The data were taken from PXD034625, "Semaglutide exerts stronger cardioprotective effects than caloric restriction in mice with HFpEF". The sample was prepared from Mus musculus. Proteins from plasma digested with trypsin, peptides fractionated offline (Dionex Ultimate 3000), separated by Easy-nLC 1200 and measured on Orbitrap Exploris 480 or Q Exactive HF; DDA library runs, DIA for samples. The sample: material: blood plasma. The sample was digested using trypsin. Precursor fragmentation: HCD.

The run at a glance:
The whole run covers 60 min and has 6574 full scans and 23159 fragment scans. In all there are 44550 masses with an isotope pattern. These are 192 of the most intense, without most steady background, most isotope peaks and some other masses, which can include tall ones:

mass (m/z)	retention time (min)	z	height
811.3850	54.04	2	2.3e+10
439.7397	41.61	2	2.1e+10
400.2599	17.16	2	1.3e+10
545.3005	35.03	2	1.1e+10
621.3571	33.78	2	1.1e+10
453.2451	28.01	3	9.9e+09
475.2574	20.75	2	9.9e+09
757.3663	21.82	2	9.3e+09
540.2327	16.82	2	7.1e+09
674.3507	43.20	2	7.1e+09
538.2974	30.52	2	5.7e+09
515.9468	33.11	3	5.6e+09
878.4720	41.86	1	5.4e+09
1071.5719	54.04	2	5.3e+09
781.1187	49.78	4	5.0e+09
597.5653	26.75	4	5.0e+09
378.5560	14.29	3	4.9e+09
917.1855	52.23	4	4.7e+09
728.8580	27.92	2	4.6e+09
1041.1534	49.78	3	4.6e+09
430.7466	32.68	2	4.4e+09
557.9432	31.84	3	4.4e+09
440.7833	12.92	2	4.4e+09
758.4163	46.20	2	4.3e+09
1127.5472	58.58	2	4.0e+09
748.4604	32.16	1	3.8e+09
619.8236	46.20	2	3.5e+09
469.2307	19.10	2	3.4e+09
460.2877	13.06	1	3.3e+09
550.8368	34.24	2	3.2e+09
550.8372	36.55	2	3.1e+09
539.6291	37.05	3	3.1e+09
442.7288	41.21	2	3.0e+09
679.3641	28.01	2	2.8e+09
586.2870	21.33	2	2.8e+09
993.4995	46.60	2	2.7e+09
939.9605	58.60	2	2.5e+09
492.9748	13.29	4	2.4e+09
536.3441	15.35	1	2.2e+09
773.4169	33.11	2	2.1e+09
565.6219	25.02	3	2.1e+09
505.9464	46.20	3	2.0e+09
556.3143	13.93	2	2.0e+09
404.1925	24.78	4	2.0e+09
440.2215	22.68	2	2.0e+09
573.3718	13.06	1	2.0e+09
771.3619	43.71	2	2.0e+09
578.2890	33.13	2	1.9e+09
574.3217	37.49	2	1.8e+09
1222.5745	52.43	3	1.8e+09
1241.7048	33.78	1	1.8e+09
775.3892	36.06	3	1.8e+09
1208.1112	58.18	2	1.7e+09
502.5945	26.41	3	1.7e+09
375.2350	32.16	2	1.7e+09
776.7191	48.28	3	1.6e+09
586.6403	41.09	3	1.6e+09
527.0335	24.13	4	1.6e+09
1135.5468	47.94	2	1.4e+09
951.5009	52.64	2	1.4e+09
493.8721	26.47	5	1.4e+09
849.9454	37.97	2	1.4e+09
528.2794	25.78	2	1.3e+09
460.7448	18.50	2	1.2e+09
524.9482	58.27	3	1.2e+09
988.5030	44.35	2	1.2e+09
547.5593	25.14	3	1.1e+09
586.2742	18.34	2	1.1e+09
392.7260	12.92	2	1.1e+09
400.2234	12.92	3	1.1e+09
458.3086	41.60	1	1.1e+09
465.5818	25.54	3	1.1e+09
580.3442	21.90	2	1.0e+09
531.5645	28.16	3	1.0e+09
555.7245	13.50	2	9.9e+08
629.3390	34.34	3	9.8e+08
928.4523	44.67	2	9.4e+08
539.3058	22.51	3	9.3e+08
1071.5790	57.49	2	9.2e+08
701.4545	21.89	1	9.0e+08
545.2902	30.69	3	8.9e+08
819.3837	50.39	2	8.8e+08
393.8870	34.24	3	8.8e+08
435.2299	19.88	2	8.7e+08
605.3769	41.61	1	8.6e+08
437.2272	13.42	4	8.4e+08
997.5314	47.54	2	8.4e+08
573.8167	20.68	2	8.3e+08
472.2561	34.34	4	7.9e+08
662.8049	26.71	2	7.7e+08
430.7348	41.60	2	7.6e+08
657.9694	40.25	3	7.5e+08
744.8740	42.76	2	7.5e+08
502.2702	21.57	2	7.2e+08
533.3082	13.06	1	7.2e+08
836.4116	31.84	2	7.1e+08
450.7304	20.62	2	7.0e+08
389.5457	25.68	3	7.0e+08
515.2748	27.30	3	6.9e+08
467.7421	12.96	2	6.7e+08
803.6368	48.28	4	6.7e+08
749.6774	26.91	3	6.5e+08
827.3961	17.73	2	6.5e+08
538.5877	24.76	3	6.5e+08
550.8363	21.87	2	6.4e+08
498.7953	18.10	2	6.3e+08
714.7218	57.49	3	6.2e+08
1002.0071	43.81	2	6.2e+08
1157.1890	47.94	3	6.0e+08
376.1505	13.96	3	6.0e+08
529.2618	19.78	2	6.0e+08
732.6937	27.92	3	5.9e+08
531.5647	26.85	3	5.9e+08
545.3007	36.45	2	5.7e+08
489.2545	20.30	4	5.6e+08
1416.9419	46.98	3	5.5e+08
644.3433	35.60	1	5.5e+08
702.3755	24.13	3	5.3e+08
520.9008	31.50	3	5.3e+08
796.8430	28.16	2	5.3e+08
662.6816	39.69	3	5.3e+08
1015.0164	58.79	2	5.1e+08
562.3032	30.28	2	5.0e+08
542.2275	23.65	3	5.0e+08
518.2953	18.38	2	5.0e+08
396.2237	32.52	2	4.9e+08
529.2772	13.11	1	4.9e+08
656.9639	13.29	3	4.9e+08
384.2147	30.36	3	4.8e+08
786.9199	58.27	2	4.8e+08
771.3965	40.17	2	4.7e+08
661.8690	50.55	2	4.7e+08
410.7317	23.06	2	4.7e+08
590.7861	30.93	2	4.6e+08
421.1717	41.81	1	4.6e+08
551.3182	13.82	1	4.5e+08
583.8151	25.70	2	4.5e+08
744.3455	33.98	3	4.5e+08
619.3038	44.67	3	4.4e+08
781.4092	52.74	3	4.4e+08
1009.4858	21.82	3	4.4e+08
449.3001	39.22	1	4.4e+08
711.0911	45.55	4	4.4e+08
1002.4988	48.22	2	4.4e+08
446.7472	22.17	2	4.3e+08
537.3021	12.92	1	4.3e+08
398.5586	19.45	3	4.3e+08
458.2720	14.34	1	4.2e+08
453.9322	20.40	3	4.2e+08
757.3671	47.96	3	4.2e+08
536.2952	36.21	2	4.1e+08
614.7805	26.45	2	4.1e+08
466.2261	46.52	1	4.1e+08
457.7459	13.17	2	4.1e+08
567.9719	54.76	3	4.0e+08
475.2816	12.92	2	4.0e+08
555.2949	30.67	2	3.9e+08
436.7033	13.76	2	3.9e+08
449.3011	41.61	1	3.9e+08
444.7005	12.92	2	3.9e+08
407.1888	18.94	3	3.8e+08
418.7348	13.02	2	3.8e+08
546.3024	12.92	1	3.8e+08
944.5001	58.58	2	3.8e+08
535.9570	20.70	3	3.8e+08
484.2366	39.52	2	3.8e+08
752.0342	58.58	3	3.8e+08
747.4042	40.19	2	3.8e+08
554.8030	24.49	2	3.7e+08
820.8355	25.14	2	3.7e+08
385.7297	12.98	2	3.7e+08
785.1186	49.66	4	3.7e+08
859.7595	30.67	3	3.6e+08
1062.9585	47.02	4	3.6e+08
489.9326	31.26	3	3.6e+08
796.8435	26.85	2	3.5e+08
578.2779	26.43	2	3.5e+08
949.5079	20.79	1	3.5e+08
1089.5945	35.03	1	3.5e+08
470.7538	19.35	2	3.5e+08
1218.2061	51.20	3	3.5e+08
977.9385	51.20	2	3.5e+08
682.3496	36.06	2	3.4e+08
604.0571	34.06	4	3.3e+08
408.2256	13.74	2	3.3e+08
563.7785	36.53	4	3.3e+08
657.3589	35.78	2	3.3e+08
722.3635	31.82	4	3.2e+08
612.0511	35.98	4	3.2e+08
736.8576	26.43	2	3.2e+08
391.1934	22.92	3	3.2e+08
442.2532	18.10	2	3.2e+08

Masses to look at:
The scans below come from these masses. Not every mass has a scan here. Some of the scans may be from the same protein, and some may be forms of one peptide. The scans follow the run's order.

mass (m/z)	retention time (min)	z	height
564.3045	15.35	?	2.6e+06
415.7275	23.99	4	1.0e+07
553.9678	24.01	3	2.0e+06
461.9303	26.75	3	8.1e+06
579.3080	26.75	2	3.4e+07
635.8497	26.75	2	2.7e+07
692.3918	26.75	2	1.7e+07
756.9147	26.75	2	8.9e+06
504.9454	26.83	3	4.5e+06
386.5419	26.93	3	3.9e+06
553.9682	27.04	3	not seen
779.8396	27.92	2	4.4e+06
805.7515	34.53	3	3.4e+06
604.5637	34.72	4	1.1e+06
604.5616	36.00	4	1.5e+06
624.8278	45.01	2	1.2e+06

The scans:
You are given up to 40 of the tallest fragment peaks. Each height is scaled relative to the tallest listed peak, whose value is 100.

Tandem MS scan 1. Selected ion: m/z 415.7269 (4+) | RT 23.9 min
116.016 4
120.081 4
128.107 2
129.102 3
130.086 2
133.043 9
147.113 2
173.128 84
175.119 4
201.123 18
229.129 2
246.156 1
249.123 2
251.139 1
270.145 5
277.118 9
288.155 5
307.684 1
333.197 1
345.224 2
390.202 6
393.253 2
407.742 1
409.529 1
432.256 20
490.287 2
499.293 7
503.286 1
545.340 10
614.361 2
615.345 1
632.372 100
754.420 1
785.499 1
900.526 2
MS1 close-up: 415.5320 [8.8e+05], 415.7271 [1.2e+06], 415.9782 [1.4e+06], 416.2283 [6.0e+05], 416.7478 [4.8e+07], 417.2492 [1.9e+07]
Labelled peaks: y1+ +K at 147.113 | y7+ at 785.499 | y7++ at 393.253 | y8+ +D at 900.526 | y9++ +P at 499.293 | y9+++ at 333.197 | b2+ +FE at 277.118 | b3+ +L at 390.202 | b4+ +L at 503.286 | y1-H2O+ at 129.102 | y1-NH3+ at 130.086 | y9-H2O++ at 490.287 | a2+ at 249.123 | imm. F at 120.081 | imm. C(cam) at 133.043
Interpretation: FELLC[+57.0215]PDGTRKPVK
ID confidence: very likely
Not ruled out: none
Source protein: Serotransferrin (Tf, Q921I1)

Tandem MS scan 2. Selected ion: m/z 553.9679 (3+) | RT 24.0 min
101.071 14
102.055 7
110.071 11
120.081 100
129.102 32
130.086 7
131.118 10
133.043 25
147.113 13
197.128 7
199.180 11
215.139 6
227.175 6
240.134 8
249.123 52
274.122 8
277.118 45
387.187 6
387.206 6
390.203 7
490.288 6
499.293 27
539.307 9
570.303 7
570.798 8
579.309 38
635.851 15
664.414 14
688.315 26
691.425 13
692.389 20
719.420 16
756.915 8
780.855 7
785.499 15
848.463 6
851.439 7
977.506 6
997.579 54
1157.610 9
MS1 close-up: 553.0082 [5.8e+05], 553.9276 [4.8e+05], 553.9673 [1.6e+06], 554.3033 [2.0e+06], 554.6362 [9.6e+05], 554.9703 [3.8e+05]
Same neutral mass as scan 1, in a different charge state and at about the same time. The peaks in common include that scan's b2+, b3+, y1+, y7+ and y9++.
Labelled peaks: y1+ +K at 147.113 | y7+ at 785.499 | y9+ +PD at 997.579 | y9++ at 499.293 | y10+ +C[+57.0215] at 1157.610 | y10++ at 579.309 | y11++ +L at 635.851 | y12++ +L at 692.389 | y13++ +E at 756.915 | b2+ +FE at 277.118 | b3+ +L at 390.203 | y1-H2O+ at 129.102 | y1-NH3+ at 130.086 | y9-H2O++ at 490.288 | y10-H2O++ at 570.303 | y10-NH3++ at 570.798 | a2+ at 249.123 | internal-PV at 197.128 | internal-LL-CO at 199.180 | internal-LL at 227.175 | internal-LC[+57.0215] at 274.122 | internal-LLC[+57.0215] at 387.206 | imm. E at 102.055 | imm. F at 120.081 | imm. C(cam) at 133.043
Interpretation: FELLC[+57.0215]PDGTRKPVK
ID confidence: near certain
Not ruled out: none
Source protein: Serotransferrin (Tf, Q921I1)

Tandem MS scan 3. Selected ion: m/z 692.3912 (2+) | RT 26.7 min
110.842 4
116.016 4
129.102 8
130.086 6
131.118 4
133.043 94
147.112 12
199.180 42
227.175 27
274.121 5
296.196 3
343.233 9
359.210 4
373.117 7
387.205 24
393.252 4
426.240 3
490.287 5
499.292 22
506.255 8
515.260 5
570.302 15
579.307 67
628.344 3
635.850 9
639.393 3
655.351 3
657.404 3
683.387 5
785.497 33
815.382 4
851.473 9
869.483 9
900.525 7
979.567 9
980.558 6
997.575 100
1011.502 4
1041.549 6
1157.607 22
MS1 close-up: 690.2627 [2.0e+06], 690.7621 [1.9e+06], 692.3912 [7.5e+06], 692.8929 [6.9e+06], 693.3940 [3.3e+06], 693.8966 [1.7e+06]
Compared with scan 1, the neutral mass is about 276.11 Da lighter. Recurring here: that scan's y1+, y7+, y7++, y8+ and y9++. Shifted by that mass: that scan's b4+ to 227.175 (b2+ here).
Labelled peaks: y1+ +K at 147.112 | y3+ +PV at 343.233 | y7+ at 785.497 | y7++ at 393.252 | y8+ +D at 900.525 | y9+ +P at 997.575 | y9++ at 499.292 | y10+ +C[+57.0215] at 1157.607 | y10++ at 579.307 | y11++ +L at 635.850 | b2+ +LL at 227.175 | b3+ +C[+57.0215] at 387.205 | b9+ at 1041.549 | y1-H2O+ at 129.102 | y1-NH3+ at 130.086 | y9-H2O+ at 979.567 | y9-NH3+ at 980.558 | y9-H2O++ at 490.287 | y10-H2O++ at 570.302 | a2+ at 199.180 | a3+ at 359.210 | parent-H2O++ at 683.387 | internal-LC[+57.0215] at 274.121 | internal-C[+57.0215]PD at 373.117 | internal-PDGTRK at 655.351 | imm. C(cam) at 133.043
Interpretation: LLC[+57.0215]PDGTRKPVK
ID confidence: near certain
Not ruled out: none
Source protein: Serotransferrin (Tf, Q921I1)

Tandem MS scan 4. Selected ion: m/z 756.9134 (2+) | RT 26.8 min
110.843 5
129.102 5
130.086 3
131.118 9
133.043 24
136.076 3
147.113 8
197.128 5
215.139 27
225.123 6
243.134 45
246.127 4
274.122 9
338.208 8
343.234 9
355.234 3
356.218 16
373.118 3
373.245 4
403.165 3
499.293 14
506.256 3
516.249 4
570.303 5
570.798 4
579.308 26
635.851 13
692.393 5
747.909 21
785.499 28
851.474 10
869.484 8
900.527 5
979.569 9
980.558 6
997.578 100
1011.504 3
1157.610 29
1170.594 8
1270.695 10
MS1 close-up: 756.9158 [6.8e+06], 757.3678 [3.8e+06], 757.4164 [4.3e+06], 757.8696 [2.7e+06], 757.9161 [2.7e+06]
Relative to scan 3, the neutral mass is about 129.04 Da heavier. The two peak together, so the shorter may have broken off the longer in the ion source. The peaks in common include that scan's y3+, y7+, y8+, y9+, y9++, y10+, y10++ and y11++. Moved by the same mass: scan 3's b2+ to 356.218 (b3+ here), b3+ to 516.249 (b4+ here), b9+ to 1170.594 (b10+ here).
Labelled peaks: y1+ +K at 147.113 | y3+ +PV at 343.234 | y7+ at 785.499 | y8+ +D at 900.527 | y9+ +P at 997.578 | y9++ at 499.293 | y10+ +C[+57.0215] at 1157.610 | y10++ at 579.308 | y11+ +L at 1270.695 | y11++ at 635.851 | y12++ +L at 692.393 | b2+ +EL at 243.134 | b3+ +L at 356.218 | b4+ +C[+57.0215] at 516.249 | b10+ at 1170.594 | y1-H2O+ at 129.102 | y1-NH3+ at 130.086 | y9-H2O+ at 979.569 | y9-NH3+ at 980.558 | y10-H2O++ at 570.303 | y10-NH3++ at 570.798 | b2-H2O+ at 225.123 | b3-H2O+ at 338.208 | a2+ at 215.139 | parent-H2O++ at 747.909 | internal-PV at 197.128 | internal-LC[+57.0215]-CO at 246.127 | internal-LC[+57.0215] at 274.122 | internal-C[+57.0215]PD at 373.118 | imm. C(cam) at 133.043
Interpretation: ELLC[+57.0215]PDGTRKPVK
ID confidence: near certain
Not ruled out: none
Source protein: Serotransferrin (Tf, Q921I1)

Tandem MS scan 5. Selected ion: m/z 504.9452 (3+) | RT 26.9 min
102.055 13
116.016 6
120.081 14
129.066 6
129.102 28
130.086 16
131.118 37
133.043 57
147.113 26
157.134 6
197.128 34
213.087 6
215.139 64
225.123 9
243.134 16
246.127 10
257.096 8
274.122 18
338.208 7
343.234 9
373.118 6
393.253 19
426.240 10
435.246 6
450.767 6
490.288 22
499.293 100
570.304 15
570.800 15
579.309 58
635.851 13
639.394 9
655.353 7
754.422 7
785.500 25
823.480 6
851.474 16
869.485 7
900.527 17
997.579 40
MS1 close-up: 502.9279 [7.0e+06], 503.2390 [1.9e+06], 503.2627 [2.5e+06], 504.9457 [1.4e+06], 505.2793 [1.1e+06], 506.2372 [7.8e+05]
The same neutral mass as scan 4, at another charge and at about the same time. The peaks in common include scan 4's y1+, y3+, y7+, y8+, y9+, y9++, y10++ and y11++.
Labelled peaks: y1+ +K at 147.113 | y3+ +PV at 343.234 | y7+ at 785.500 | y7++ at 393.253 | y8+ +D at 900.527 | y8++ at 450.767 | y9+ +P at 997.579 | y9++ at 499.293 | y10++ +C[+57.0215] at 579.309 | y11++ +L at 635.851 | b2+ +EL at 243.134 | y1-H2O+ at 129.102 | y1-NH3+ at 130.086 | y9-H2O++ at 490.288 | y10-H2O++ at 570.304 | y10-NH3++ at 570.800 | b2-H2O+ at 225.123 | b3-H2O+ at 338.208 | a1+ at 102.055 | a2+ at 215.139 | internal-PV at 197.128 | internal-PD at 213.087 | internal-LC[+57.0215]-CO at 246.127 | internal-LC[+57.0215] at 274.122 | internal-C[+57.0215]PD at 373.118 | internal-PDGTRK at 655.353 | imm. C(cam) at 133.043
Interpretation: ELLC[+57.0215]PDGTRKPVK
ID confidence: near certain
Not ruled out: none
Source protein: Serotransferrin (Tf, Q921I1)

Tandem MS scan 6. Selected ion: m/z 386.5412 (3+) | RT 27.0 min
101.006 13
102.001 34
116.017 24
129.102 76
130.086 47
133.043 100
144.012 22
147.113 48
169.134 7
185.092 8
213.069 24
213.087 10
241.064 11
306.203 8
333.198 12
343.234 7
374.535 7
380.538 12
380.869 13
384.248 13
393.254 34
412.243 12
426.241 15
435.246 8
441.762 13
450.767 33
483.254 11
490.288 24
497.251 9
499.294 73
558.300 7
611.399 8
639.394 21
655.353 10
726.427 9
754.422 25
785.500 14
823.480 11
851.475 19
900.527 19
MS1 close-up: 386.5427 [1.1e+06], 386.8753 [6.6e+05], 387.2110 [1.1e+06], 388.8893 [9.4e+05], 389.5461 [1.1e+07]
Relative to scan 3, this peptide measures about 226.17 Da lighter. Shared peaks include that scan's y1+, y3+, y7+, y7++, y8+ and y9++.
Labelled peaks: y1+ +K at 147.113 | y3+ +PV at 343.234 | y7+ at 785.500 | y7++ at 393.254 | y8+ +D at 900.527 | y8++ at 450.767 | y9++ +P at 499.294 | y9+++ at 333.198 | y1-H2O+ at 129.102 | y1-NH3+ at 130.086 | y7-H2O++ at 384.248 | y8-H2O++ at 441.762 | y9-H2O++ at 490.288 | b9-H2O++ at 497.251 | a1+ at 133.043 | parent-H2O+++ at 380.538 | parent-NH3+++ at 380.869 | internal-PD-CO at 185.092 | internal-PD at 213.087 | internal-PDGTRK at 655.353
Interpretation: C[+57.0215]PDGTRKPVK
ID confidence: near certain
Not ruled out: none
Source protein: Serotransferrin (Tf, Q921I1)

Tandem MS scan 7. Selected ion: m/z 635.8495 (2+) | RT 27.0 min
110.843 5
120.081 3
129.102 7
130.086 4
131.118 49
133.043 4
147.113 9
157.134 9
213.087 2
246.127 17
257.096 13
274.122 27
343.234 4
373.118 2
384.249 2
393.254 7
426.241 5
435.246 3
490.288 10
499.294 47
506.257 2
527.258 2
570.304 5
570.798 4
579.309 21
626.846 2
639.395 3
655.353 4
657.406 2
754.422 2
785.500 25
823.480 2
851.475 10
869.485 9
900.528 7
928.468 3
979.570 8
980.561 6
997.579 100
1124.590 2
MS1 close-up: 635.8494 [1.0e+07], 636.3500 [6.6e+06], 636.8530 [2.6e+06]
Compared with scan 6, the neutral mass is about 113.08 Da heavier. Shared peaks include that scan's y1+, y3+, y7+, y7++, y8+ and y9++.
Labelled peaks: y1+ +K at 147.113 | y3+ +PV at 343.234 | y7+ at 785.500 | y7++ at 393.254 | y8+ +D at 900.528 | y9+ +P at 997.579 | y9++ at 499.294 | y10++ +C[+57.0215] at 579.309 | b2+ +LC[+57.0215] at 274.122 | b8+ at 928.468 | b10+ +PV at 1124.590 | y1-H2O+ at 129.102 | y1-NH3+ at 130.086 | y7-H2O++ at 384.249 | y9-H2O+ at 979.570 | y9-NH3+ at 980.561 | y9-H2O++ at 490.288 | y10-H2O++ at 570.304 | y10-NH3++ at 570.798 | a2+ at 246.127 | parent-H2O++ at 626.846 | internal-PD at 213.087 | internal-C[+57.0215]PD at 373.118 | internal-PDGTR at 527.258 | internal-PDGTRK at 655.353 | imm. C(cam) at 133.043
Interpretation: LC[+57.0215]PDGTRKPVK
ID confidence: near certain
Not ruled out: none
Source protein: Serotransferrin (Tf, Q921I1)

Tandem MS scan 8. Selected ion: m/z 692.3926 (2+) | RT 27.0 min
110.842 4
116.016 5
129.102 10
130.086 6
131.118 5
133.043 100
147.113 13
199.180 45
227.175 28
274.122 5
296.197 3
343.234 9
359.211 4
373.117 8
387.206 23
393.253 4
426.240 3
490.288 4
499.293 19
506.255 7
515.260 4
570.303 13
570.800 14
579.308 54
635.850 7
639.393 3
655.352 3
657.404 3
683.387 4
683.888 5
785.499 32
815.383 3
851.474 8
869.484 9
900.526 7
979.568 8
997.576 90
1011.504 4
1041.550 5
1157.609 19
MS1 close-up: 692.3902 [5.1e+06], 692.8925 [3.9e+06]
The same precursor as scan 3 and at about the same time. The peaks in common include scan 3's y7+, y7++, y8+, y9+, y9++, y10+, y10++ and y11++.
Labelled peaks: y1+ +K at 147.113 | y3+ +PV at 343.234 | y7+ at 785.499 | y7++ at 393.253 | y8+ +D at 900.526 | y9+ +P at 997.576 | y9++ at 499.293 | y10+ +C[+57.0215] at 1157.609 | y10++ at 579.308 | y11++ +L at 635.850 | b2+ +LL at 227.175 | b3+ +C[+57.0215] at 387.206 | b9+ at 1041.550 | y1-H2O+ at 129.102 | y1-NH3+ at 130.086 | y9-H2O+ at 979.568 | y9-H2O++ at 490.288 | y10-H2O++ at 570.303 | y10-NH3++ at 570.800 | a2+ at 199.180 | a3+ at 359.211 | parent-H2O++ at 683.387 | internal-LC[+57.0215] at 274.122 | internal-C[+57.0215]PD at 373.117 | internal-PDGTRK at 655.352 | imm. C(cam) at 133.043 | parent-H2O++ isotope at 683.888
Interpretation: LLC[+57.0215]PDGTRKPVK
ID confidence: near certain
Not ruled out: none
Source protein: Serotransferrin (Tf, Q921I1)

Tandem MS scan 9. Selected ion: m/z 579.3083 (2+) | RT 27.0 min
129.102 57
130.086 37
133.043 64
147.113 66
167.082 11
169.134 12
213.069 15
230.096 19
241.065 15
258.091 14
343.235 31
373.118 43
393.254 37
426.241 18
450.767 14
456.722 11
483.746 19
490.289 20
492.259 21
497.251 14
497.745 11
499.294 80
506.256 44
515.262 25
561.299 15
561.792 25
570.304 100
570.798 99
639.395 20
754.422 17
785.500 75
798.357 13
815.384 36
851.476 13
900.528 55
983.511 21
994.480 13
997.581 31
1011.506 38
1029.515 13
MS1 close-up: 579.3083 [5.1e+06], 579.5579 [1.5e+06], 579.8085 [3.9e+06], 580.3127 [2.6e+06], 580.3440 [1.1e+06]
Same neutral mass as scan 6, at another charge and at about the same time. The peaks in common include scan 6's y1+, y3+, y7+, y7++, y8+, y8++ and y9++.
Labelled peaks: y1+ +K at 147.113 | y3+ +PV at 343.235 | y7+ at 785.500 | y7++ at 393.254 | y8+ +D at 900.528 | y8++ at 450.767 | y9+ +P at 997.581 | y9++ at 499.294 | b2+ +C[+57.0215]P at 258.091 | b3+ +D at 373.118 | b7+ at 815.384 | b8++ +P at 456.722 | b9+ +V at 1011.506 | b9++ at 506.256 | y1-H2O+ at 129.102 | y1-NH3+ at 130.086 | y9-H2O++ at 490.289 | b7-NH3+ at 798.357 | b9-NH3+ at 994.480 | b9-H2O++ at 497.251 | b9-NH3++ at 497.745 | a1+ at 133.043 | a2+ at 230.096 | a9+ at 983.511 | parent-H2O++ at 570.304 | parent-NH3++ at 570.798
Interpretation: C[+57.0215]PDGTRKPVK
ID confidence: near certain
Not ruled out: none
Source protein: Serotransferrin (Tf, Q921I1)

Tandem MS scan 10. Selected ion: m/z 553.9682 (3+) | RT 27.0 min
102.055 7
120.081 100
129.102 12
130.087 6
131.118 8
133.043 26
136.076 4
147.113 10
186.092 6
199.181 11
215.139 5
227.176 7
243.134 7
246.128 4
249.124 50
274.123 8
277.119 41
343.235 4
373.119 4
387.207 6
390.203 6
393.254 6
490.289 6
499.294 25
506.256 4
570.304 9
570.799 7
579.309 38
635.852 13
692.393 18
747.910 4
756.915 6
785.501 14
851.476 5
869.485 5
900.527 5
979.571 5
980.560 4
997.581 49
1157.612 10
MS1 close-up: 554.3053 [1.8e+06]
The same precursor as scan 2, but 3 min later. Recurring here: scan 2's y7+, y9+, y9++, y10+, y10++, y11++, y12++ and y13++.
Labelled peaks: y1+ +K at 147.113 | y3+ +PV at 343.235 | y7+ at 785.501 | y7++ at 393.254 | y8+ +D at 900.527 | y9+ +P at 997.581 | y9++ at 499.294 | y10+ +C[+57.0215] at 1157.612 | y10++ at 579.309 | y11++ +L at 635.852 | y12++ +L at 692.393 | y13++ +E at 756.915 | b2+ +FE at 277.119 | b3+ +L at 390.203 | y1-H2O+ at 129.102 | y1-NH3+ at 130.087 | y9-H2O+ at 979.571 | y9-NH3+ at 980.560 | y9-H2O++ at 490.289 | y10-H2O++ at 570.304 | y10-NH3++ at 570.799 | y13-H2O++ at 747.910 | a2+ at 249.124 | internal-LL-CO at 199.181 | internal-EL-CO at 215.139 | internal-LL at 227.176 | internal-EL at 243.134 | internal-LC[+57.0215]-CO at 246.128 | internal-LC[+57.0215] at 274.123 | internal-C[+57.0215]PD at 373.119 | internal-LLC[+57.0215] at 387.207 | imm. E at 102.055 | imm. F at 120.081 | imm. C(cam) at 133.043
Interpretation: FELLC[+57.0215]PDGTRKPVK
ID confidence: near certain
Not ruled out: none
Source protein: Serotransferrin (Tf, Q921I1)

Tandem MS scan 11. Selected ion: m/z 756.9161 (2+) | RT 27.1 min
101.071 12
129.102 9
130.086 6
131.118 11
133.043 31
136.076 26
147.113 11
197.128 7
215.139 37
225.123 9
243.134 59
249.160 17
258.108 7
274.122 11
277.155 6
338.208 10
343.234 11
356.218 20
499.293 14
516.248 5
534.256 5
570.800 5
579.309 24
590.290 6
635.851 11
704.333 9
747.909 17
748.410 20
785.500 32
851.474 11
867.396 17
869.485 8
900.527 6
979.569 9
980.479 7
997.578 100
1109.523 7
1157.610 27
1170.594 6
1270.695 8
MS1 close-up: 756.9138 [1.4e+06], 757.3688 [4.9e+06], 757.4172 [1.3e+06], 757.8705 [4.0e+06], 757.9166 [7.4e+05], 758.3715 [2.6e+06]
Same neutral mass as scan 5, in a different charge state and at about the same time. Shared peaks include that scan's y1+, y3+, y7+, y8+, y9+, y9++, y10++ and y11++.
Labelled peaks: y1+ +K at 147.113 | y3+ +PV at 343.234 | y7+ at 785.500 | y8+ +D at 900.527 | y9+ +P at 997.578 | y9++ at 499.293 | y10+ +C[+57.0215] at 1157.610 | y10++ at 579.309 | y11+ +L at 1270.695 | y11++ at 635.851 | b2+ +EL at 243.134 | b3+ +L at 356.218 | b4+ +C[+57.0215] at 516.248 | b10+ at 1170.594 | y1-H2O+ at 129.102 | y1-NH3+ at 130.086 | y9-H2O+ at 979.569 | y10-NH3++ at 570.800 | b2-H2O+ at 225.123 | b3-H2O+ at 338.208 | a2+ at 215.139 | parent-H2O++ at 747.909 | internal-PV at 197.128 | internal-LC[+57.0215] at 274.122 | imm. C(cam) at 133.043 | parent-H2O++ isotope at 748.410
Interpretation: ELLC[+57.0215]PDGTRKPVK
ID confidence: near certain
Not ruled out: none
Source protein: Serotransferrin (Tf, Q921I1)

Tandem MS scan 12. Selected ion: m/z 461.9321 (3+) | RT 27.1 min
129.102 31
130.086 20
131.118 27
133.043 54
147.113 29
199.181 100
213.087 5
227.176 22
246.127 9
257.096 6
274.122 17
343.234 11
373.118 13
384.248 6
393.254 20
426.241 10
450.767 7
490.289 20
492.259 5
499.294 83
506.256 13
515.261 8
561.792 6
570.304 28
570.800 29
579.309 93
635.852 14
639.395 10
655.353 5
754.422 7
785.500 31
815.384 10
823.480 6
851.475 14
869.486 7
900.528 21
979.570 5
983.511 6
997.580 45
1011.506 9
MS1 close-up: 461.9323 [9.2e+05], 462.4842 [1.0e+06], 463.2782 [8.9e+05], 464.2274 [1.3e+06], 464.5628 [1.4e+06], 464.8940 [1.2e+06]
The same neutral mass as scan 8, at another charge and at about the same time. Recurring here: that scan's y3+, y7+, y7++, y8+, y9+, y9++, y10++ and y11++.
Labelled peaks: y1+ +K at 147.113 | y3+ +PV at 343.234 | y7+ at 785.500 | y7++ at 393.254 | y8+ +D at 900.528 | y8++ at 450.767 | y9+ +P at 997.580 | y9++ at 499.294 | y10++ +C[+57.0215] at 579.309 | y11++ +L at 635.852 | b2+ +LL at 227.176 | y1-H2O+ at 129.102 | y1-NH3+ at 130.086 | y7-H2O++ at 384.248 | y9-H2O+ at 979.570 | y9-H2O++ at 490.289 | y10-H2O++ at 570.304 | y10-NH3++ at 570.800 | a2+ at 199.181 | internal-PD at 213.087 | internal-LC[+57.0215]-CO at 246.127 | internal-LC[+57.0215] at 274.122 | internal-C[+57.0215]PD at 373.118 | internal-PDGTRK at 655.353 | imm. C(cam) at 133.043
Interpretation: LLC[+57.0215]PDGTRKPVK
ID confidence: near certain
Not ruled out: none
Source protein: Serotransferrin (Tf, Q921I1)

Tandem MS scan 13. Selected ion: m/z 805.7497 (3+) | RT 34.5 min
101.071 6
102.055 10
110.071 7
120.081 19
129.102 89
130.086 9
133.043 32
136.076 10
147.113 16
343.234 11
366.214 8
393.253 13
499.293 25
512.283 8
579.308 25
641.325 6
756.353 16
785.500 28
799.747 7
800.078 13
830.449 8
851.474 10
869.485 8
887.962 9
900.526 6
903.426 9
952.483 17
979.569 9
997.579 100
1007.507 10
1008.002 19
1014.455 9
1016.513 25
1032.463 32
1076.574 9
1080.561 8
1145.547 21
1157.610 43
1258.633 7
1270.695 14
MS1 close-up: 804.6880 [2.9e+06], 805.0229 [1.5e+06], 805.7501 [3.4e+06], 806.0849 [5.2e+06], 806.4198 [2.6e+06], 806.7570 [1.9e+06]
Compared with scan 10, this peptide measures about 755.34 Da heavier. The peaks in common include that scan's y3+, y7+, y7++, y8+, y9+, y9++, y10+ and y10++. Moved by the same mass: scan 10's b2+ to 1032.463 (b8+ here), b3+ to 1145.547 (b9+ here).
Labelled peaks: y1+ +K at 147.113 | y3+ +PV at 343.234 | y7+ at 785.500 | y7++ at 393.253 | y8+ +D at 900.526 | y9+ +P at 997.579 | y9++ at 499.293 | y10+ +C[+57.0215] at 1157.610 | y10++ at 579.308 | y11+ +L at 1270.695 | y14++ +FEL at 830.449 | y15++ +D at 887.962 | y16++ +E at 952.483 | y17++ +Q at 1016.513 | y18++ +K at 1080.561 | b4+ at 512.283 | b5+ +E at 641.325 | b6+ +D at 756.353 | b7+ +F at 903.426 | b8+ +E at 1032.463 | b9+ +L at 1145.547 | b10+ +L at 1258.633 | y1-H2O+ at 129.102 | y1-NH3+ at 130.086 | y9-H2O+ at 979.569 | y17-H2O++ at 1007.507 | y17-NH3++ at 1008.002 | b3-H2O+ at 366.214 | b8-H2O+ at 1014.455 | parent-H2O+++ at 799.747 | parent-NH3+++ at 800.078 | imm. Q at 101.071 | imm. E at 102.055 | imm. F at 120.081 | imm. C(cam) at 133.043
Interpretation: [+27.9949]-NLKQEDFELLC[+57.0215]PDGTRKPVK
ID confidence: very likely
Not ruled out: none
Source protein: Serotransferrin (Tf, Q921I1)

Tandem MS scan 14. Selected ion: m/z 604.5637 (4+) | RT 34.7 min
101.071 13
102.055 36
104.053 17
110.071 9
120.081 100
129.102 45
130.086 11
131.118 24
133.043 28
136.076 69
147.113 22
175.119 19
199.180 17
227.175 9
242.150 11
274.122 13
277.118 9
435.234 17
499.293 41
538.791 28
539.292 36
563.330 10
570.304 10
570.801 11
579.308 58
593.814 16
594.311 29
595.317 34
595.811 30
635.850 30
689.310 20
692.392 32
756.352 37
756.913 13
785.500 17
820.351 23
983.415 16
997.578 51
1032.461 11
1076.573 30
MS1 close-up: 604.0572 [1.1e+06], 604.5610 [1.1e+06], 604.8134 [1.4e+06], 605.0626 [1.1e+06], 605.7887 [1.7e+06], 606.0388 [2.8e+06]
Labelled peaks: y1+ +K at 147.113 | y7+ at 785.500 | y9+ +PD at 997.578 | y9++ at 499.293 | y10++ +C[+57.0215] at 579.308 | y11++ +L at 635.850 | y12++ +L at 692.392 | y13++ +E at 756.913 | b6+ at 756.352 | b8+ +FE at 1032.461 | y1-H2O+ at 129.102 | y1-NH3+ at 130.086 | y10-H2O++ at 570.304 | internal-LL-CO at 199.180 | internal-LL at 227.175 | internal-LC[+57.0215] at 274.122 | internal-FE at 277.118 | imm. Q at 101.071 | imm. E at 102.055 | imm. F at 120.081 | imm. C(cam) at 133.043 | y10-H2O++ isotope at 570.801
Interpretation: [+27.9949]-NLKQEDFELLC[+57.0215]PDGTRKPVK
ID confidence: long shot
Not ruled out: none
Source protein: Serotransferrin (Tf, Q921I1), if the peptide is right

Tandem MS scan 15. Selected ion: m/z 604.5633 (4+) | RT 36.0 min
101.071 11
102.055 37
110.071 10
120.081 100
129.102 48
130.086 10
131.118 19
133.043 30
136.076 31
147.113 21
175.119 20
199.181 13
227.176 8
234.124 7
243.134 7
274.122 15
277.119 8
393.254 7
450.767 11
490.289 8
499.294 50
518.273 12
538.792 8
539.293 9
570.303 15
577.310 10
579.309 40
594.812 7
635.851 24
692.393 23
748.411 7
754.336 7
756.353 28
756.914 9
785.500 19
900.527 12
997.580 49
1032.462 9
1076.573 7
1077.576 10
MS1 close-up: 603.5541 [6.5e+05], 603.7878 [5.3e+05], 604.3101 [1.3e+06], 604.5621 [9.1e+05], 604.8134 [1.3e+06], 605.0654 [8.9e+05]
Labelled peaks: y1+ +K at 147.113 | y7+ at 785.500 | y7++ at 393.254 | y8+ +D at 900.527 | y8++ at 450.767 | y9+ +P at 997.580 | y9++ at 499.294 | y10++ +C[+57.0215] at 579.309 | y11++ +L at 635.851 | y12++ +L at 692.393 | y13++ +E at 756.914 | b6+ at 756.353 | b8+ +FE at 1032.462 | y1-H2O+ at 129.102 | y1-NH3+ at 130.086 | y9-H2O++ at 490.289 | y10-H2O++ at 570.303 | internal-LL-CO at 199.181 | internal-LL at 227.176 | internal-EL at 243.134 | internal-LC[+57.0215] at 274.122 | internal-FE at 277.119 | imm. Q at 101.071 | imm. E at 102.055 | imm. F at 120.081 | imm. C(cam) at 133.043
Interpretation: [+27.9949]-NLKQEDFELLC[+57.0215]PDGTRKPVK
ID confidence: toss-up
Not ruled out: none
Source protein: Serotransferrin (Tf, Q921I1), if the peptide is right

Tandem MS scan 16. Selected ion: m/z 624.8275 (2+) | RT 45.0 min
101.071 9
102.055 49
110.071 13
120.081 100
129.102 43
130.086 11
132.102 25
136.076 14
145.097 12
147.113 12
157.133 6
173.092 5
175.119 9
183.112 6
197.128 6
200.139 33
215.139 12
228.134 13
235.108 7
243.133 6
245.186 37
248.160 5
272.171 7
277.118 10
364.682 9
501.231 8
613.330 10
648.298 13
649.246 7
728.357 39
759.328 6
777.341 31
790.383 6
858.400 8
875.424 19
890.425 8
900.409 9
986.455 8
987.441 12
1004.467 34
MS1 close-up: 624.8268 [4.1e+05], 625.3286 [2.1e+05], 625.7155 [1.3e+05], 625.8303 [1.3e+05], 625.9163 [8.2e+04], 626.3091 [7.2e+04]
Labelled peaks: y1+ +L at 132.102 | y2+ +L at 245.186 | b2+ +NL at 228.134 | b5+ +KQE at 613.330 | b6+ +D at 728.357 | b6++ at 364.682 | b7+ +F at 875.424 | b8+ +E at 1004.467 | b7-NH3+ at 858.400 | b8-H2O+ at 986.455 | b8-NH3+ at 987.441 | a2+ at 200.139 | internal-EL-CO at 215.139 | internal-EL at 243.133 | internal-FE at 277.118 | internal-KQED at 501.231 | imm. Q at 101.071 | imm. E at 102.055 | imm. F at 120.081
Interpretation: NLKQEDFELL
ID confidence: near certain
Not ruled out: none
Source protein: Serotransferrin (Tf, Q921I1)

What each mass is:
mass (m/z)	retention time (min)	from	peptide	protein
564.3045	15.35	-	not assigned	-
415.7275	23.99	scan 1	FELLC[+57.0215]PDGTRKPVK	Tf
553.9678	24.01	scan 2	FELLC[+57.0215]PDGTRKPVK	Tf
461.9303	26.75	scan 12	LLC[+57.0215]PDGTRKPVK	Tf
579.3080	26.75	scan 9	C[+57.0215]PDGTRKPVK	Tf
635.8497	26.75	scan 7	LC[+57.0215]PDGTRKPVK	Tf
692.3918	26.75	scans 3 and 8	LLC[+57.0215]PDGTRKPVK	Tf
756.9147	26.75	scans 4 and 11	ELLC[+57.0215]PDGTRKPVK	Tf
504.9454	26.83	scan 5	ELLC[+57.0215]PDGTRKPVK	Tf
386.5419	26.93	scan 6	C[+57.0215]PDGTRKPVK	Tf
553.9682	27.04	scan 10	FELLC[+57.0215]PDGTRKPVK	Tf
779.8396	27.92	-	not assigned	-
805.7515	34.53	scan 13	[+27.9949]-NLKQEDFELLC[+57.0215]PDGTRKPVK	Tf
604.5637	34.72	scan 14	[+27.9949]-NLKQEDFELLC[+57.0215]PDGTRKPVK (only a guess)	Tf, if the peptide is right
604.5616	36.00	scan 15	[+27.9949]-NLKQEDFELLC[+57.0215]PDGTRKPVK (only a guess)	Tf, if the peptide is right
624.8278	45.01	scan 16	NLKQEDFELL	Tf

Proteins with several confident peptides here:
- Scans 1, 2, 3, 4, 5, 6, 7, 8, 9, 10, 11, 12, 13 and 16: 7 peptides of Serotransferrin (Tf, Q921I1). These scans cover residues 573-592 of its 697 residues. Scans 14 and 15 may belong here too.